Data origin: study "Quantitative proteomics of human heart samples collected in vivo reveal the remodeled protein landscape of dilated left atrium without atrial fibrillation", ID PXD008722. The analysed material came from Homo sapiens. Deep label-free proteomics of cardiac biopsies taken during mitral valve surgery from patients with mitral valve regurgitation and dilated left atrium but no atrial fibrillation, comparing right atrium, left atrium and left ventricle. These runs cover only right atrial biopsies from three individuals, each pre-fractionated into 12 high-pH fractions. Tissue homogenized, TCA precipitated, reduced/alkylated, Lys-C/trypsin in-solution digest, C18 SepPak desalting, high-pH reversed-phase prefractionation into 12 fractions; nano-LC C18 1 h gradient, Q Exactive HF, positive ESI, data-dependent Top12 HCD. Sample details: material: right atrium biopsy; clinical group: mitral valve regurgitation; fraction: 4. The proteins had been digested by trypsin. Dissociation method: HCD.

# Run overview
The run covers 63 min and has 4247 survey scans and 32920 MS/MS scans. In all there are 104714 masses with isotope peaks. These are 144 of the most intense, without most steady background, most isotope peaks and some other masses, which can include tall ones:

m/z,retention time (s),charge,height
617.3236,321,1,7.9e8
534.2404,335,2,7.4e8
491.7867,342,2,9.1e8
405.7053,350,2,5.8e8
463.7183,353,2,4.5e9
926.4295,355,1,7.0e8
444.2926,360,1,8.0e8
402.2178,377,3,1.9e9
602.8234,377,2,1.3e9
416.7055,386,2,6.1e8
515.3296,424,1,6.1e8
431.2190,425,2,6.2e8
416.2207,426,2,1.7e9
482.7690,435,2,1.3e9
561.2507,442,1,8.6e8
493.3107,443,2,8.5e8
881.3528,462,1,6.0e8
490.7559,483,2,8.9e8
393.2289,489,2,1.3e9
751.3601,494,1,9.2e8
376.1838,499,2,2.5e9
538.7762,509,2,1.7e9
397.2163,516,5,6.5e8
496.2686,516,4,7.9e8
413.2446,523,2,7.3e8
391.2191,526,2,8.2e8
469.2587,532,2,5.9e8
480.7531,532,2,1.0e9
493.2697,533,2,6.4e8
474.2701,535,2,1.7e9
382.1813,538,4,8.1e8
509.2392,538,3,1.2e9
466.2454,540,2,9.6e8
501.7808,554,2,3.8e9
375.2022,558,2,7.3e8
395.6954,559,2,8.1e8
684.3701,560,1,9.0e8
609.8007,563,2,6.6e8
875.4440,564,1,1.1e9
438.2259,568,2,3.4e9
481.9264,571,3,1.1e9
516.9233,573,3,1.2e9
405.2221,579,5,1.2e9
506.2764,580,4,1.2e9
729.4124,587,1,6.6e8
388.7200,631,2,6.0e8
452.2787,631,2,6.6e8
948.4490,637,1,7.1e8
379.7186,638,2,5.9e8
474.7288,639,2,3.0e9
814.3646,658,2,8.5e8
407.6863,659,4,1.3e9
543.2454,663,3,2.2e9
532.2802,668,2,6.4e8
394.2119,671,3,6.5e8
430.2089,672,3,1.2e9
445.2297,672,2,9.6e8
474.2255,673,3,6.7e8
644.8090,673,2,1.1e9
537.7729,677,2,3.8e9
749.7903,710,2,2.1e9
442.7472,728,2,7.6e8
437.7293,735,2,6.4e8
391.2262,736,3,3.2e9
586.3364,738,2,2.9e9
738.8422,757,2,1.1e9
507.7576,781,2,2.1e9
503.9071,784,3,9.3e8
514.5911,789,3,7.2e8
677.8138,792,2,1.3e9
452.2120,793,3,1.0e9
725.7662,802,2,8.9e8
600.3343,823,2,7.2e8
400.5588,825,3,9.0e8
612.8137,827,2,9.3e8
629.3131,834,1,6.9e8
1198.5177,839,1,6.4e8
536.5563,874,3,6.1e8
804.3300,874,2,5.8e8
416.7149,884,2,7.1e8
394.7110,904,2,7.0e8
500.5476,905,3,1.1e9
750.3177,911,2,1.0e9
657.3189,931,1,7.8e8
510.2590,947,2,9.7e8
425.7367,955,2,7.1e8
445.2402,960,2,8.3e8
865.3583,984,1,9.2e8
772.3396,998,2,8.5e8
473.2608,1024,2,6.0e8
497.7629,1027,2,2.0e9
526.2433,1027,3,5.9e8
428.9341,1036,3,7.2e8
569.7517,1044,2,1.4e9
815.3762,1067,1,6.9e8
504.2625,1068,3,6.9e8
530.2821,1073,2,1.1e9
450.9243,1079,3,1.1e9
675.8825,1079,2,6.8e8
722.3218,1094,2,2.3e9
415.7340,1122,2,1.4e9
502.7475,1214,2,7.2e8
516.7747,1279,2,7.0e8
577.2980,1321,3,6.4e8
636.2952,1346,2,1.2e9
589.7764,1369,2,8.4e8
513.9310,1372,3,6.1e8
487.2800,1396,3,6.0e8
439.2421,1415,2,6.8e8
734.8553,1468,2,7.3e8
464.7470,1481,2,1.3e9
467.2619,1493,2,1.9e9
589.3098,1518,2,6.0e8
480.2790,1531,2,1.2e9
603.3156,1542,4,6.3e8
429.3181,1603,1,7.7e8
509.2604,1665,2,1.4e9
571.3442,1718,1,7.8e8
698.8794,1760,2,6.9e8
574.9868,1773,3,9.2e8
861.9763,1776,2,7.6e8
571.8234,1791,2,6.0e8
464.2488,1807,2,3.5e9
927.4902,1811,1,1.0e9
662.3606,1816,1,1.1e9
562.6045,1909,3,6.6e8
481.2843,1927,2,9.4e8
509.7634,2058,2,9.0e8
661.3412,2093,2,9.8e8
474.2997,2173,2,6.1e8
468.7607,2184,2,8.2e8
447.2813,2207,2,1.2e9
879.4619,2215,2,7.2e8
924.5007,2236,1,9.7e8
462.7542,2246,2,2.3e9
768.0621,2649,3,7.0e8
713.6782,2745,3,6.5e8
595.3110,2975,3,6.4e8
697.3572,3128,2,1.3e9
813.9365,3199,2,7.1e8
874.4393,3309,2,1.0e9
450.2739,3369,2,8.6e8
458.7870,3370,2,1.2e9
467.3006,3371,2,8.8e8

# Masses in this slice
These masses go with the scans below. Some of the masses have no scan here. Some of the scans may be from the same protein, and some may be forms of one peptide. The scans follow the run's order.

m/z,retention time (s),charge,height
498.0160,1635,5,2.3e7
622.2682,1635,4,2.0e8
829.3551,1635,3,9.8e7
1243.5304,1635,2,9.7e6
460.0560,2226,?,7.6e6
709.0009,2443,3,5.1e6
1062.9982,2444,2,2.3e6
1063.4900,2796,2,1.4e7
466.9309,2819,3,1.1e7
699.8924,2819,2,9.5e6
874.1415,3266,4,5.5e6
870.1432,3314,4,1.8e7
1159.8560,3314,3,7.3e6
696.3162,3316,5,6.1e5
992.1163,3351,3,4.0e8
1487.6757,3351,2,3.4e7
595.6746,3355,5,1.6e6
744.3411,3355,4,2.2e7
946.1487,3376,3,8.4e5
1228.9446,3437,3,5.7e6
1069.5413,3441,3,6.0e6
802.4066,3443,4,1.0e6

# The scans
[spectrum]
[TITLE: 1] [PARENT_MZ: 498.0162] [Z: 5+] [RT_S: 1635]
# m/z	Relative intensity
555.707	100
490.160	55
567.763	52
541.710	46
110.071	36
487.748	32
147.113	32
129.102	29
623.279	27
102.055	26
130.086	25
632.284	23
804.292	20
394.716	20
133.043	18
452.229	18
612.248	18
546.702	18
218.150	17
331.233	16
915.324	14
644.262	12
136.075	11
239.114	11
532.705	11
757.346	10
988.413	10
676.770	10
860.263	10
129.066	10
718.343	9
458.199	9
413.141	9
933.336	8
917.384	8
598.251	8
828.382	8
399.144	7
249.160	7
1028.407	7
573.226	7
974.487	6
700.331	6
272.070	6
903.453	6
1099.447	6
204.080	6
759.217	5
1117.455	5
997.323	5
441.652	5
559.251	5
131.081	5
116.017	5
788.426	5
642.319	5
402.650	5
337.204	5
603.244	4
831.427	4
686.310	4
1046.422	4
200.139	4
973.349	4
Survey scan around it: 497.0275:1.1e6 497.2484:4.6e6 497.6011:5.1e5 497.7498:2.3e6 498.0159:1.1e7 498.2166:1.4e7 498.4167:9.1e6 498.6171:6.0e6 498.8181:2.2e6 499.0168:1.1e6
What it could be:
- HTEC[+57.0215]C[+57.0215]HGDLLEC[+57.0215]ADDRADLAK | secure, 99%
From: Albumin (ALB, P02768)
Ion assignments: 555.707: b_9++, 490.160: b_8-H2O++, 567.763: y_10++, 110.071: immonium H, 487.748: y_9++, 147.113: y_1, 129.102: y_1-H2O, 623.279: y_11-H2O++, 102.055: immonium E, 130.086: y_1-NH3, 632.284: y_11++, 394.716: y_7++, 133.043: immonium C(cam), 452.229: y_8++, 612.248: b_10++, 546.702: b_9-H2O++, 218.150: y_2, 331.233: y_3, 239.114: b_2, 676.770: b_11++, 458.199: ADDR internal, 413.141: b_6++, 974.487: y_9, 903.453: y_8, 997.323: b_8, 441.652: b_7++, 559.251: y_10-NH3++, 788.426: y_7, 337.204: y_6++, 603.244: b_10-H2O++, 200.139: y_2-H2O

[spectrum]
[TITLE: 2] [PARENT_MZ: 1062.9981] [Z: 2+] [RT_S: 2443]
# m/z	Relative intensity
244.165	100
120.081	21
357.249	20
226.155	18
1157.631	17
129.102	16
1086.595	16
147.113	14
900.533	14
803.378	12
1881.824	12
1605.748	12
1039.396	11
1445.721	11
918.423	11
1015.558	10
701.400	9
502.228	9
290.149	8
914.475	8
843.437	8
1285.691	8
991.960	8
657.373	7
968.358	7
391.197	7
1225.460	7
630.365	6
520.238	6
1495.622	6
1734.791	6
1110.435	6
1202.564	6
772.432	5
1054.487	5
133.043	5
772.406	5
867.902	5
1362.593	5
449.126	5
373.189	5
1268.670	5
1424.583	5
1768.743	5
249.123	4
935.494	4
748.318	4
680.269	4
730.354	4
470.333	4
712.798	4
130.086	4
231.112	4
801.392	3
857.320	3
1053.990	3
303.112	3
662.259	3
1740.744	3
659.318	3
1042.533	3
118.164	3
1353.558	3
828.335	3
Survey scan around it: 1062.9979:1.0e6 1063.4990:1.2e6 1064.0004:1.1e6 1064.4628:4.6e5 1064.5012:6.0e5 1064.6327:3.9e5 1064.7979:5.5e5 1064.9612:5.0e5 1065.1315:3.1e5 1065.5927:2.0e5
What it could be:
- AAFTEC[+57.0215]C[+57.0215]QAADKAAC[+57.0215]LLPK | secure, 99%
From: Albumin (ALB, P02768)
Ion assignments: 244.165: y_2, 120.081: immonium F, 357.249: y_3, 226.155: y_2-H2O, 1157.631: y_11, 129.102: y_1-H2O, 1086.595: y_10, 147.113: y_1, 900.533: y_8, 803.378: y_14++, 1881.824: b_17, 1605.748: y_14, 1039.396: b_9, 1445.721: y_13, 918.423: y_16++, 1015.558: y_9, 701.400: y_6, 502.228: b_5-H2O, 290.149: b_3, 1285.691: y_12, 991.960: y_17++, 968.358: b_8, 391.197: b_4, 1225.460: b_11, 630.365: y_5, 520.238: b_5, 1495.622: b_14, 1734.791: y_15, 1110.435: b_10, 772.432: y_7, 1054.487: precursor-NH3++, 133.043: immonium C(cam), 867.902: y_15++, 449.126: C[+57.0215]C[+57.0215]Q internal, 373.189: b_4-H2O, 1268.670: y_12-NH3, 1424.583: b_13, 1768.743: b_16, 249.123: FT internal, 748.318: b_14++, 680.269: b_6, 470.333: y_4, 712.798: b_13++, 130.086: y_1-NH3, 231.112: FT-H2O internal, 1053.990: precursor-H2O++, 303.112: AAC[+57.0215] internal, 662.259: b_6-H2O, 1740.744: a_16, 1353.558: b_12, 828.335: b_15++

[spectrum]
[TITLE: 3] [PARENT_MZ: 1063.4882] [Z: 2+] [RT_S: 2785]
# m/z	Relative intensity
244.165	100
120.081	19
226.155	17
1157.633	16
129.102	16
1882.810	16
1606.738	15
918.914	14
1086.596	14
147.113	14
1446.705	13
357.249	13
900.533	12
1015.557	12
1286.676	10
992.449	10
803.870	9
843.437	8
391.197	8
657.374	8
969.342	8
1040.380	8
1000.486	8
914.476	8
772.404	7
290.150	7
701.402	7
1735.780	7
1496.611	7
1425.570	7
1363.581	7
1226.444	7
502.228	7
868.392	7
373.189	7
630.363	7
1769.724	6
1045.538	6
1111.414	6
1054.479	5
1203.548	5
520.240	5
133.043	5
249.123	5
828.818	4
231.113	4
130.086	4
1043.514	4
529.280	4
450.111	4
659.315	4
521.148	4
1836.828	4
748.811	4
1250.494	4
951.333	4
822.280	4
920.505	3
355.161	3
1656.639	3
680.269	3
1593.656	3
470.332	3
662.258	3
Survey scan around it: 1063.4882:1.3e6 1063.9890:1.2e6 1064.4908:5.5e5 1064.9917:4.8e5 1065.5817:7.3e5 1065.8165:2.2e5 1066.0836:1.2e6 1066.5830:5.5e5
Relative to scan 2, this peptide measures about 0.98 Da heavier. Recurring here: that scan's y_3, y_4, y_5, y_6, y_8, y_9, y_10 and y_11. Shifted by that mass: scan 2's b_8 to 969.342, b_9 to 1040.380, b_10 to 1111.414, b_11 to 1226.444, b_13 to 1425.570.
What it could be:
- AAFTEC[+57.0215]C[+57.0215]Q[+0.9840]AADKAAC[+57.0215]LLPK | secure, 99%
From: Albumin (ALB, P02768)
Ion assignments: 244.165: y_2, 120.081: immonium F, 226.155: y_2-H2O, 1157.633: y_11, 129.102: y_1-H2O, 1882.810: b_17, 1606.738: y_14, 918.914: y_16++, 1086.596: y_10, 147.113: y_1, 1446.705: y_13, 357.249: y_3, 900.533: y_8, 1015.557: y_9, 1286.676: y_12, 992.449: y_17++, 803.870: y_14++, 391.197: b_4, 969.342: b_8, 1040.380: b_9, 290.150: b_3, 701.402: y_6, 1735.780: y_15, 1496.611: b_14, 1425.570: b_13, 1226.444: b_11, 502.228: b_5-H2O, 868.392: y_15++, 373.189: b_4-H2O, 630.363: y_5, 1769.724: b_16, 1111.414: b_10, 1054.479: precursor-H2O++, 520.240: b_5, 133.043: immonium C(cam), 249.123: FT internal, 828.818: b_15++, 231.113: FT-H2O internal, 130.086: y_1-NH3, 450.111: EC[+57.0215]C[+57.0215] internal, 521.148: C[+57.0215]C[+57.0215]Q[+0.9840]A internal, 1836.828: y_16, 748.811: b_14++, 951.333: b_8-H2O, 1656.639: b_15, 680.269: b_6, 470.332: y_4, 662.258: b_6-H2O

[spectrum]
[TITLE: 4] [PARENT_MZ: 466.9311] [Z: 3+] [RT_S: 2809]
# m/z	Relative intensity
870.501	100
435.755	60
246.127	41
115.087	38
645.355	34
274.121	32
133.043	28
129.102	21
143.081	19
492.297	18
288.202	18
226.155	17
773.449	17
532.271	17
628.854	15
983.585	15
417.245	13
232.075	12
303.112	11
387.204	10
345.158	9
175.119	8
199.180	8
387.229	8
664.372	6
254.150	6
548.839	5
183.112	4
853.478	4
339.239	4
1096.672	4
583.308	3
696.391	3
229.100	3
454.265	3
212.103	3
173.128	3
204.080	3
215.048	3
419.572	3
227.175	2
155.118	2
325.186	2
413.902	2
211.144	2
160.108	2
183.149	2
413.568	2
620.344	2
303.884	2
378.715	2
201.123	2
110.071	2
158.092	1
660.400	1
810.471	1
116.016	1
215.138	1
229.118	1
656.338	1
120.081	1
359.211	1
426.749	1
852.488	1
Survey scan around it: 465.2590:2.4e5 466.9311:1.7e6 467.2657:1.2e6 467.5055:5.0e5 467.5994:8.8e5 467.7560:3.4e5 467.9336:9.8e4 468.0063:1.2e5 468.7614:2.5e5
What it could be:
- AAC[+57.0215]LLPKLDELR | secure, 99%
From: Albumin (ALB, P02768)
Ion assignments: 870.501: y_7, 435.755: y_7++, 246.127: C[+57.0215]L-CO internal, 115.087: a_2, 645.355: y_5, 274.121: C[+57.0215]L internal, 133.043: immonium C(cam), 143.081: b_2, 492.297: y_8++, 288.202: y_2, 226.155: PK internal, 773.449: y_6, 532.271: y_4, 628.854: y_10++, 983.585: y_8, 417.245: y_3, 232.075: AC[+57.0215] internal, 303.112: b_3, 387.204: C[+57.0215]LL internal, 345.158: AC[+57.0215]L internal, 175.119: y_1, 199.180: LL-CO internal, 387.229: y_6++, 664.372: y_11++, 548.839: y_9++, 853.478: y_7-NH3, 339.239: LPK internal, 1096.672: y_9, 583.308: PKLDE internal, 696.391: PKLDEL internal, 454.265: PKLD internal, 204.080: AC[+57.0215]-CO internal, 419.572: y_10+++, 227.175: LL internal, 211.144: LP internal, 183.149: LP-CO internal, 620.344: y_10-NH3++, 378.715: y_6-NH3++, 201.123: LD-CO internal, 158.092: y_1-NH3, 229.118: LD internal, 426.749: y_7-H2O++, 852.488: y_7-H2O

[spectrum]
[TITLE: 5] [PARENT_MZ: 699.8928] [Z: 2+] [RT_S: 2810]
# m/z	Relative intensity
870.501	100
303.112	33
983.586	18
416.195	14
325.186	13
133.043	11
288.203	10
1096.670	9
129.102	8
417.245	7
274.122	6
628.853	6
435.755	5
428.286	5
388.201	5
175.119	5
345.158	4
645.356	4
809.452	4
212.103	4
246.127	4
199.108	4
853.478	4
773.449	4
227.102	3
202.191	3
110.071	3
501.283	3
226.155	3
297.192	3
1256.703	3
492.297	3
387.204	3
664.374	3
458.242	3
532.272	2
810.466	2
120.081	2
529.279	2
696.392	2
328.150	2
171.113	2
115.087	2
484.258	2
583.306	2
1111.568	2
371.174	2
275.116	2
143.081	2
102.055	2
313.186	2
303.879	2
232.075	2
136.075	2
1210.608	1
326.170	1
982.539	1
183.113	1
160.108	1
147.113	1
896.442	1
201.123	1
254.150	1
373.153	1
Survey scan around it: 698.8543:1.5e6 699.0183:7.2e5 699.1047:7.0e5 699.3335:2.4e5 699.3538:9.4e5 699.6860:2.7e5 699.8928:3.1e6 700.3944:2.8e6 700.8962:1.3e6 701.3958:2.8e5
Same neutral mass as scan 4, at another charge and at about the same time. Recurring here: that scan's y_6, y_7, y_7++, y_8, y_8++, y_9, y_10++ and y_11++.
What it could be:
- AAC[+57.0215]LLPKLDELR | secure, 99%
From: Albumin (ALB, P02768)
Ion assignments: 870.501: y_7, 303.112: b_3, 983.586: y_8, 416.195: b_4, 133.043: immonium C(cam), 288.203: y_2, 1096.670: y_9, 417.245: y_3, 274.122: C[+57.0215]L internal, 628.853: y_10++, 435.755: y_7++, 388.201: a_4, 175.119: y_1, 345.158: AC[+57.0215]L internal, 645.356: y_5, 246.127: C[+57.0215]L-CO internal, 853.478: y_7-NH3, 773.449: y_6, 501.283: a_5, 226.155: PK internal, 1256.703: y_10, 492.297: y_8++, 387.204: C[+57.0215]LL internal, 664.374: y_11++, 458.242: AC[+57.0215]LL internal, 532.272: y_4, 529.279: b_5, 696.392: PKLDEL internal, 115.087: a_2, 484.258: C[+57.0215]LLP internal, 583.306: PKLDE internal, 275.116: a_3, 143.081: b_2, 102.055: immonium E, 232.075: AC[+57.0215] internal, 982.539: b_9

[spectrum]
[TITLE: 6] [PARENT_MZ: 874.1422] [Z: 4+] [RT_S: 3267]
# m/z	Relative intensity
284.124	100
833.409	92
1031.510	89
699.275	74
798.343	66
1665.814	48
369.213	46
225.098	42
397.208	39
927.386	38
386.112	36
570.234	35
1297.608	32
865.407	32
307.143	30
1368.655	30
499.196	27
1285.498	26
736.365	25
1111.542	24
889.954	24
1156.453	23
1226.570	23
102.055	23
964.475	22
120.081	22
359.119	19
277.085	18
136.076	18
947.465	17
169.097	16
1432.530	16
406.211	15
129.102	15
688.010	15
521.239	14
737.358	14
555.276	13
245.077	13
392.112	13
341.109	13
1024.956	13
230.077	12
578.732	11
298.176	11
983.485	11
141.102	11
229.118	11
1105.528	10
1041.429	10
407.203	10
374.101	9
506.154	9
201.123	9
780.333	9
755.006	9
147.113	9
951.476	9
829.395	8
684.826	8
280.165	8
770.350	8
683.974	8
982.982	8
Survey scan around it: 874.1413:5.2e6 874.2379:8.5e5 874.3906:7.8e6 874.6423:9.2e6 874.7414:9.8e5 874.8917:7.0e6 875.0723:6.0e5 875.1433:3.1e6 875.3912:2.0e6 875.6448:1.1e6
What it could be: none found

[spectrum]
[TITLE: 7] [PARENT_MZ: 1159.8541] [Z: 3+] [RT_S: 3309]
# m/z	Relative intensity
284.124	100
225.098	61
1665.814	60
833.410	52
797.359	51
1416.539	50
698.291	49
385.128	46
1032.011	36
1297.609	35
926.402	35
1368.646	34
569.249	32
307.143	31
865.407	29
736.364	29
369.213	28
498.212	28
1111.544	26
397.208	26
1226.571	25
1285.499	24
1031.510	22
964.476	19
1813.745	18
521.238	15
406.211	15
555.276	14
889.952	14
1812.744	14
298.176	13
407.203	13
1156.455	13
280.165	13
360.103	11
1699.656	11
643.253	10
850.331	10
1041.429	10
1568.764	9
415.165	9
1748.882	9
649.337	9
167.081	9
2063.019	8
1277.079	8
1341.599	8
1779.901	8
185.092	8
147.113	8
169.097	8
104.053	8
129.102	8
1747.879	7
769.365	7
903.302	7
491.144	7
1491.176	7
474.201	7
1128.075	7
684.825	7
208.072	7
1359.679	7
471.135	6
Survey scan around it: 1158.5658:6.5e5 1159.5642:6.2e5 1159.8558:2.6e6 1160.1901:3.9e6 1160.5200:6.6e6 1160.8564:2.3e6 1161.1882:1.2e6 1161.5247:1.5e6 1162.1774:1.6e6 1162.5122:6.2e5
What it could be:
- SHC[+57.0215]IAEVEN[+0.9840]DEMPADLPSLAADFVESKDVC[+57.0215]K | secure, 99%
From: Albumin (ALB, P02768)
Ion assignments: 284.124: PAD internal, 225.098: b_2, 1665.814: y_15, 833.410: y_15++, 797.359: b_7, 1416.539: b_12, 698.291: b_6, 385.128: b_3, 1032.011: y_19++ isotope, 1297.609: y_11, 926.402: b_8, 1368.646: y_12, 569.249: b_5, 307.143: y_2, 865.407: y_7, 736.364: y_6, 369.213: PSLA internal, 498.212: b_4, 1111.544: y_9, 397.208: PADL internal, 1226.571: y_10, 1285.499: b_11, 1031.510: y_19++, 964.476: y_8, 1813.745: b_16 isotope, 521.238: y_4, 406.211: y_3, 555.276: PSLAAD internal, 889.952: y_16++, 1812.744: b_16, 298.176: LPS internal, 1156.455: b_10, 280.165: LPS-H2O internal, 360.103: EN[+0.9840]D internal, 1699.656: b_15, 643.253: b_11++, 850.331: b_15++, 1041.429: b_9, 1568.764: y_14, 415.165: MPAD internal, 649.337: y_5, 167.081: PS-H2O internal, 185.092: PS internal, 147.113: y_1, 169.097: PA internal, 104.053: immonium M, 129.102: y_1-H2O, 769.365: a_7, 491.144: N[+0.9840]DEM internal, 474.201: C[+57.0215]IAE internal, 684.825: y_12++

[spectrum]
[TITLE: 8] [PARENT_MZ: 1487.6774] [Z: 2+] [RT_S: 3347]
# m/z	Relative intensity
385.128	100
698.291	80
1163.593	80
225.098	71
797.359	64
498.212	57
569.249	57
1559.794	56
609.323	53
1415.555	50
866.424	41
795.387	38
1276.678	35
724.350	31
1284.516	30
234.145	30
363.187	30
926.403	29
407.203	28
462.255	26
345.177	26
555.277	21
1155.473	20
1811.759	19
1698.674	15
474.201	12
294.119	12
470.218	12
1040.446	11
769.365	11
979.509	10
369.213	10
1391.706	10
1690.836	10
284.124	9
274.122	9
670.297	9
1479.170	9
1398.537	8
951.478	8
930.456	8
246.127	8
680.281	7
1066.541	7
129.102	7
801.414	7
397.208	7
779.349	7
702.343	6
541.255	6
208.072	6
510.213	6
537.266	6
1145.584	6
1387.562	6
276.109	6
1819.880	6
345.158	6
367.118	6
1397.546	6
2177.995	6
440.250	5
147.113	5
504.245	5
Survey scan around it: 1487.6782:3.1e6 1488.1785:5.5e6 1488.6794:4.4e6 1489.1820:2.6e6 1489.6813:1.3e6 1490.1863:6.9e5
Compared with scan 7, this peptide measures about 503.20 Da lighter. Shared peaks include scan 7's b_2, b_3, b_4, b_5, b_6, b_7, b_8 and y_1.
What it could be:
- SHC[+57.0215]IAEVENDEMPADLPSLAADFVESK | secure, 99%
From: Albumin (ALB, P02768)
Ion assignments: 385.128: b_3, 698.291: b_6, 1163.593: y_11, 225.098: b_2, 797.359: b_7, 498.212: b_4, 569.249: b_5, 1559.794: y_15, 609.323: y_5, 1415.555: b_12, 866.424: y_8, 795.387: y_7, 1276.678: y_12, 724.350: y_6, 1284.516: b_11, 234.145: y_2, 363.187: y_3, 926.403: b_8, 462.255: y_4, 345.177: y_3-H2O, 555.277: PSLAAD internal, 1155.473: b_10, 1811.759: b_16, 1698.674: b_15, 474.201: C[+57.0215]IAE internal, 470.218: a_4, 1040.446: b_9, 769.365: a_7, 979.509: y_9, 369.213: PSLA internal, 1391.706: y_13, 1690.836: y_16, 284.124: PAD internal, 274.122: C[+57.0215]I internal, 670.297: a_6, 1479.170: precursor-NH3++, 1398.537: b_12-NH3, 246.127: C[+57.0215]I-CO internal, 680.281: b_6-H2O, 1066.541: y_10, 129.102: y_1-H2O, 397.208: PADL internal, 779.349: b_7-H2O, 541.255: a_5, 1145.584: y_11-H2O, 1387.562: a_12, 1819.880: y_17, 345.158: C[+57.0215]IA internal, 367.118: b_3-H2O, 1397.546: b_12-H2O, 2177.995: y_20, 440.250: PSLAA internal, 147.113: y_1

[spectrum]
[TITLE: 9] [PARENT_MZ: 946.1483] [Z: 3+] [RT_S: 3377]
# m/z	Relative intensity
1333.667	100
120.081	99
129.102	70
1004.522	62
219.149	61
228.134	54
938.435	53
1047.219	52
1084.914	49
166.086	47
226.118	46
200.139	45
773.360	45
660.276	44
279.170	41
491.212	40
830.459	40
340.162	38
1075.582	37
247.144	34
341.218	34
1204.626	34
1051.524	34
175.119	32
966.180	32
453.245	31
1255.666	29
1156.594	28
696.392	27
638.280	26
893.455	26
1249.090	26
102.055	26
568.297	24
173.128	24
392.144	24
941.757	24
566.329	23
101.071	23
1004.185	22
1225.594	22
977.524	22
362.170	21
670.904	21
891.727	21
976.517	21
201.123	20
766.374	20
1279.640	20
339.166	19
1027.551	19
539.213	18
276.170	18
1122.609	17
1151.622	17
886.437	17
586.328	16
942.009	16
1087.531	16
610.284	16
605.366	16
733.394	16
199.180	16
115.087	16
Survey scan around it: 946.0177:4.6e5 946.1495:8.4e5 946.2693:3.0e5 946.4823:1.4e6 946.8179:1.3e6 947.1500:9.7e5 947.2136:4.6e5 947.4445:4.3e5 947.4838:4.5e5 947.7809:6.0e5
What it could be:
- VFDEFKPLVEEPQNLIKQNC[+57.0215]ELF | secure, 99%
From: Albumin (ALB, P02768)
Ion assignments: 1333.667: b_11, 120.081: immonium F, 219.149: a_2, 938.435: y_7, 166.086: y_1, 279.170: y_2, 491.212: b_4, 340.162: PQN internal, 1075.582: b_9, 247.144: b_2, 341.218: NLI internal, 1204.626: b_10, 1051.524: y_8, 453.245: PQNL internal, 638.280: b_5, 893.455: b_15++, 102.055: immonium E, 568.297: PLVEE internal, 392.144: FDE internal, 566.329: PQNLI internal, 101.071: immonium Q, 977.524: b_8 isotope, 362.170: b_3, 976.517: b_8, 766.374: b_6, 1279.640: b_21++, 539.213: FDEF internal, 610.284: a_5

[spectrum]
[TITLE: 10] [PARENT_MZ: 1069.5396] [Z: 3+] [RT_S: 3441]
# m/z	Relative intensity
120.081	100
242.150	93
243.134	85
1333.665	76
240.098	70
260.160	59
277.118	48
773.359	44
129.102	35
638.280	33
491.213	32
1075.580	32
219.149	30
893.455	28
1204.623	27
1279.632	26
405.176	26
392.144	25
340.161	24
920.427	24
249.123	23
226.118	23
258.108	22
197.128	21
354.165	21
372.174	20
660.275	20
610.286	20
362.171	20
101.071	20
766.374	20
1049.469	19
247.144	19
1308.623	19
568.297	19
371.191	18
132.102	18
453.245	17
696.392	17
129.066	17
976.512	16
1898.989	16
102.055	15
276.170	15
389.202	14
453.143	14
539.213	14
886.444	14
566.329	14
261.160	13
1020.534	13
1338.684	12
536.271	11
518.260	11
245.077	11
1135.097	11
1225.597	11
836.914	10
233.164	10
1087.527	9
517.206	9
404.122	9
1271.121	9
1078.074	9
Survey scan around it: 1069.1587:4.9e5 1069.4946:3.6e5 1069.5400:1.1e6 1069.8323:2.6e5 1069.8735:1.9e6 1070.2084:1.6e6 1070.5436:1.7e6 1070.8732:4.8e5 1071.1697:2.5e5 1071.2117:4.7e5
Against scan 9, the neutral mass is about 370.17 Da heavier. The peaks in common include scan 9's b_5, b_6, b_8, b_9, b_10, b_11, b_15++ and b_21++. Moved by the same mass: that scan's y_1 to 536.271 (y_4 here), y_7 to 1308.623 (y_10 here).
What it could be:
- VFDEFKPLVEEPQNLIKQNC[+57.0215]ELFEQL | secure, 99%
From: Albumin (ALB, P02768)
Ion assignments: 120.081: immonium F, 242.150: y_2-H2O, 243.134: y_2-NH3, 1333.665: b_11, 240.098: EQ-H2O internal, 260.160: y_2, 277.118: EF internal, 638.280: b_5, 491.213: b_4, 1075.580: b_9, 219.149: a_2, 893.455: b_15++, 1204.623: b_10, 1279.632: b_21++, 405.176: FEQ internal, 392.144: FDE internal, 340.161: PQN internal, 249.123: EF-CO internal, 226.118: PQ internal, 258.108: EQ internal, 372.174: y_3-NH3, 610.286: a_5, 362.171: b_3, 101.071: immonium Q, 766.374: b_6, 247.144: b_2, 1308.623: y_10, 568.297: PLVEE internal, 371.191: y_3-H2O, 132.102: y_1, 453.245: PQNL internal, 976.512: b_8, 1898.989: b_16, 102.055: immonium E, 276.170: FK internal, 389.202: y_3, 539.213: FDEF internal, 566.329: PQNLI internal, 261.160: LF internal, 536.271: y_4, 518.260: y_4-H2O, 245.077: DE internal, 1135.097: b_19++, 836.914: b_14++, 233.164: LF-CO internal, 517.206: NC[+57.0215]EL internal, 404.122: NC[+57.0215]E internal, 1271.121: b_21-NH3++, 1078.074: b_18++

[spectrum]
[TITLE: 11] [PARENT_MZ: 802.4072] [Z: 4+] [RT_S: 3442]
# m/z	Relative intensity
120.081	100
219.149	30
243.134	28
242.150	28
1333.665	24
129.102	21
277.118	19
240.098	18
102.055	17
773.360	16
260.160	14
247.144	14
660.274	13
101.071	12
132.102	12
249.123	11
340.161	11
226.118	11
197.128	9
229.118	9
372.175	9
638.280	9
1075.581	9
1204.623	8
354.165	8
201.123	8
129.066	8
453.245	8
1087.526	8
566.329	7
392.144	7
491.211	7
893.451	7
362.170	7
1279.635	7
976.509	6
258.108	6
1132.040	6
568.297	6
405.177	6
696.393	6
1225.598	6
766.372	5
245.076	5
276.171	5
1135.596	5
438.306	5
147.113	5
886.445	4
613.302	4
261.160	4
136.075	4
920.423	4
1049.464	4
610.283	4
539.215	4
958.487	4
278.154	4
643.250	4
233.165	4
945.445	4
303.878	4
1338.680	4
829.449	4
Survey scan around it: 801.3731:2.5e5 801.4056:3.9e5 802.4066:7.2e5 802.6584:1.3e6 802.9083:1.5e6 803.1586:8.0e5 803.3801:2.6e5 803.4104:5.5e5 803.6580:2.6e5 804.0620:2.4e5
Same neutral mass as scan 10, at another charge and at about the same time. Shared peaks include that scan's b_8, b_9, b_10, b_11, b_15++, b_21++, y_1 and y_2.
What it could be:
- VFDEFKPLVEEPQNLIKQNC[+57.0215]ELFEQL | secure, 99%
From: Albumin (ALB, P02768)
Ion assignments: 120.081: immonium F, 219.149: a_2, 243.134: y_2-NH3, 242.150: y_2-H2O, 1333.665: b_11, 277.118: EF internal, 240.098: EQ-H2O internal, 102.055: immonium E, 260.160: y_2, 247.144: b_2, 101.071: immonium Q, 132.102: y_1, 249.123: EF-CO internal, 340.161: PQN internal, 226.118: PQ internal, 229.118: VE internal, 372.175: y_3-NH3, 638.280: b_5, 1075.581: b_9, 1204.623: b_10, 201.123: VE-CO internal, 453.245: PQNL internal, 566.329: PQNLI internal, 392.144: FDE internal, 491.211: b_4, 893.451: b_15++, 362.170: b_3, 1279.635: b_21++, 976.509: b_8, 258.108: EQ internal, 568.297: PLVEE internal, 405.177: FEQ internal, 766.372: b_6, 245.076: DE internal, 276.171: FK internal, 438.306: KPLV internal, 261.160: LF internal, 920.423: y_7-H2O, 610.283: a_5, 539.215: FDEF internal, 233.165: LF-CO internal

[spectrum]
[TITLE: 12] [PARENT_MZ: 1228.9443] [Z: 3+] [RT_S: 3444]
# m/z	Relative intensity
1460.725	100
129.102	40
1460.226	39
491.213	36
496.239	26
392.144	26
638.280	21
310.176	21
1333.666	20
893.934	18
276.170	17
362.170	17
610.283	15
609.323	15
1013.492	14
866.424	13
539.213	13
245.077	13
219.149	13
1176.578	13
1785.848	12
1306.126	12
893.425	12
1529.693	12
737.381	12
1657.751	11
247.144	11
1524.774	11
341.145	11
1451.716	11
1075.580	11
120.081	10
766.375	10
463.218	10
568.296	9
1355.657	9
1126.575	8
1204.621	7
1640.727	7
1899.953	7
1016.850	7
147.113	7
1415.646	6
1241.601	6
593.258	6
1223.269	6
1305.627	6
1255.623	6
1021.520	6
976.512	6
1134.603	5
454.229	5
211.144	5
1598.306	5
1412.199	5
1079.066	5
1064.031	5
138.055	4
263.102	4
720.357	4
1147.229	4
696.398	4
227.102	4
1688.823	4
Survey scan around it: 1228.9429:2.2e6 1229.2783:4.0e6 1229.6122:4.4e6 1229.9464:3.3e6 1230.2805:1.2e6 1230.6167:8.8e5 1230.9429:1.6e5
Relative to scan 11, the neutral mass is about 478.21 Da heavier. The peaks in common include that scan's b_3, b_4, b_5, b_6, b_8, b_9, b_10 and b_11.
What it could be:
- VFDEFKPLVEEPQN[+0.9840]LIKQNC[+57.0215]ELFEQLGEYK | favoured, 65%
- VFDEFKPLVEEPQ[+0.9840]NLIKQNC[+57.0215]ELFEQLGEYK | outside chance, 30%
The fragments leave the site open.
From: Albumin (ALB, P02768)
Ion assignments (best match): 1460.725: y_24++ isotope, 129.102: y_1-H2O, 1460.226: y_24++, 491.213: b_4, 496.239: y_4, 392.144: FDE internal, 638.280: b_5, 310.176: y_2, 1333.666: b_11, 893.934: y_14++ isotope, 276.170: FK internal, 362.170: b_3, 610.283: a_5, 609.323: y_5, 1013.492: y_8, 866.424: y_7, 539.213: FDEF internal, 245.077: DE internal, 219.149: a_2, 1176.578: y_19++, 1785.848: y_14, 1306.126: y_21++ isotope, 893.425: y_14++, 1529.693: y_12, 737.381: y_6, 1657.751: y_13, 247.144: b_2, 341.145: PQN[+0.9840] internal, 1451.716: y_24-NH3++, 1075.580: b_9, 120.081: immonium F, 766.375: b_6, 463.218: a_4, 568.296: PLVEE internal, 1126.575: y_9, 1204.621: b_10, 1640.727: y_13-NH3, 147.113: y_1, 1415.646: y_11, 1223.269: precursor-NH3+++, 1305.627: y_21++, 1255.623: y_10, 976.512: b_8, 454.229: PQN[+0.9840]L internal, 211.144: PL internal, 1064.031: y_17++, 263.102: FD internal, 720.357: y_6-NH3, 227.102: EP internal

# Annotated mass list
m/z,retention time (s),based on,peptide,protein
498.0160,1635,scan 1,HTEC[+57.0215]C[+57.0215]HGDLLEC[+57.0215]ADDRADLAK,ALB
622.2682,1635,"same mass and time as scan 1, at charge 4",HTEC[+57.0215]C[+57.0215]HGDLLEC[+57.0215]ADDRADLAK,ALB
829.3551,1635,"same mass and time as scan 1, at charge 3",HTEC[+57.0215]C[+57.0215]HGDLLEC[+57.0215]ADDRADLAK,ALB
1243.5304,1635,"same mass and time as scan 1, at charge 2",HTEC[+57.0215]C[+57.0215]HGDLLEC[+57.0215]ADDRADLAK,ALB
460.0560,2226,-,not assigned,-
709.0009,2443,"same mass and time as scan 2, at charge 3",AAFTEC[+57.0215]C[+57.0215]QAADKAAC[+57.0215]LLPK,ALB
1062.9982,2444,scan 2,AAFTEC[+57.0215]C[+57.0215]QAADKAAC[+57.0215]LLPK,ALB
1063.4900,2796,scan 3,AAFTEC[+57.0215]C[+57.0215]Q[+0.9840]AADKAAC[+57.0215]LLPK,ALB
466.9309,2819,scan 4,AAC[+57.0215]LLPKLDELR,ALB
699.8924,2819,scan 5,AAC[+57.0215]LLPKLDELR,ALB
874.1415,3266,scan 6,not assigned,-
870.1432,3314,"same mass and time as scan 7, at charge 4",SHC[+57.0215]IAEVEN[+0.9840]DEMPADLPSLAADFVESKDVC[+57.0215]K,ALB
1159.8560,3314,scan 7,SHC[+57.0215]IAEVEN[+0.9840]DEMPADLPSLAADFVESKDVC[+57.0215]K,ALB
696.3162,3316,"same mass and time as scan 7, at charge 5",SHC[+57.0215]IAEVEN[+0.9840]DEMPADLPSLAADFVESKDVC[+57.0215]K,ALB
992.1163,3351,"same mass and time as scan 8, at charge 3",SHC[+57.0215]IAEVENDEMPADLPSLAADFVESK,ALB
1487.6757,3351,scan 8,SHC[+57.0215]IAEVENDEMPADLPSLAADFVESK,ALB
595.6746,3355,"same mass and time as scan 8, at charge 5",SHC[+57.0215]IAEVENDEMPADLPSLAADFVESK,ALB
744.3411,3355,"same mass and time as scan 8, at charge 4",SHC[+57.0215]IAEVENDEMPADLPSLAADFVESK,ALB
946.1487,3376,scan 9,VFDEFKPLVEEPQNLIKQNC[+57.0215]ELF,ALB
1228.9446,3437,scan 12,VFDEFKPLVEEPQN[+0.9840]LIKQNC[+57.0215]ELFEQLGEYK (site uncertain),ALB
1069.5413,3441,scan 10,VFDEFKPLVEEPQNLIKQNC[+57.0215]ELFEQL,ALB
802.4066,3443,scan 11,VFDEFKPLVEEPQNLIKQNC[+57.0215]ELFEQL,ALB

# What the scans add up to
- Scans 1, 2, 3, 4, 5, 7, 8, 9, 10, 11 and 12: 8 peptides of Albumin (ALB, P02768). These scans cover residues 187-210, 266-286, 311-341 and 397-426 of its 609 residues.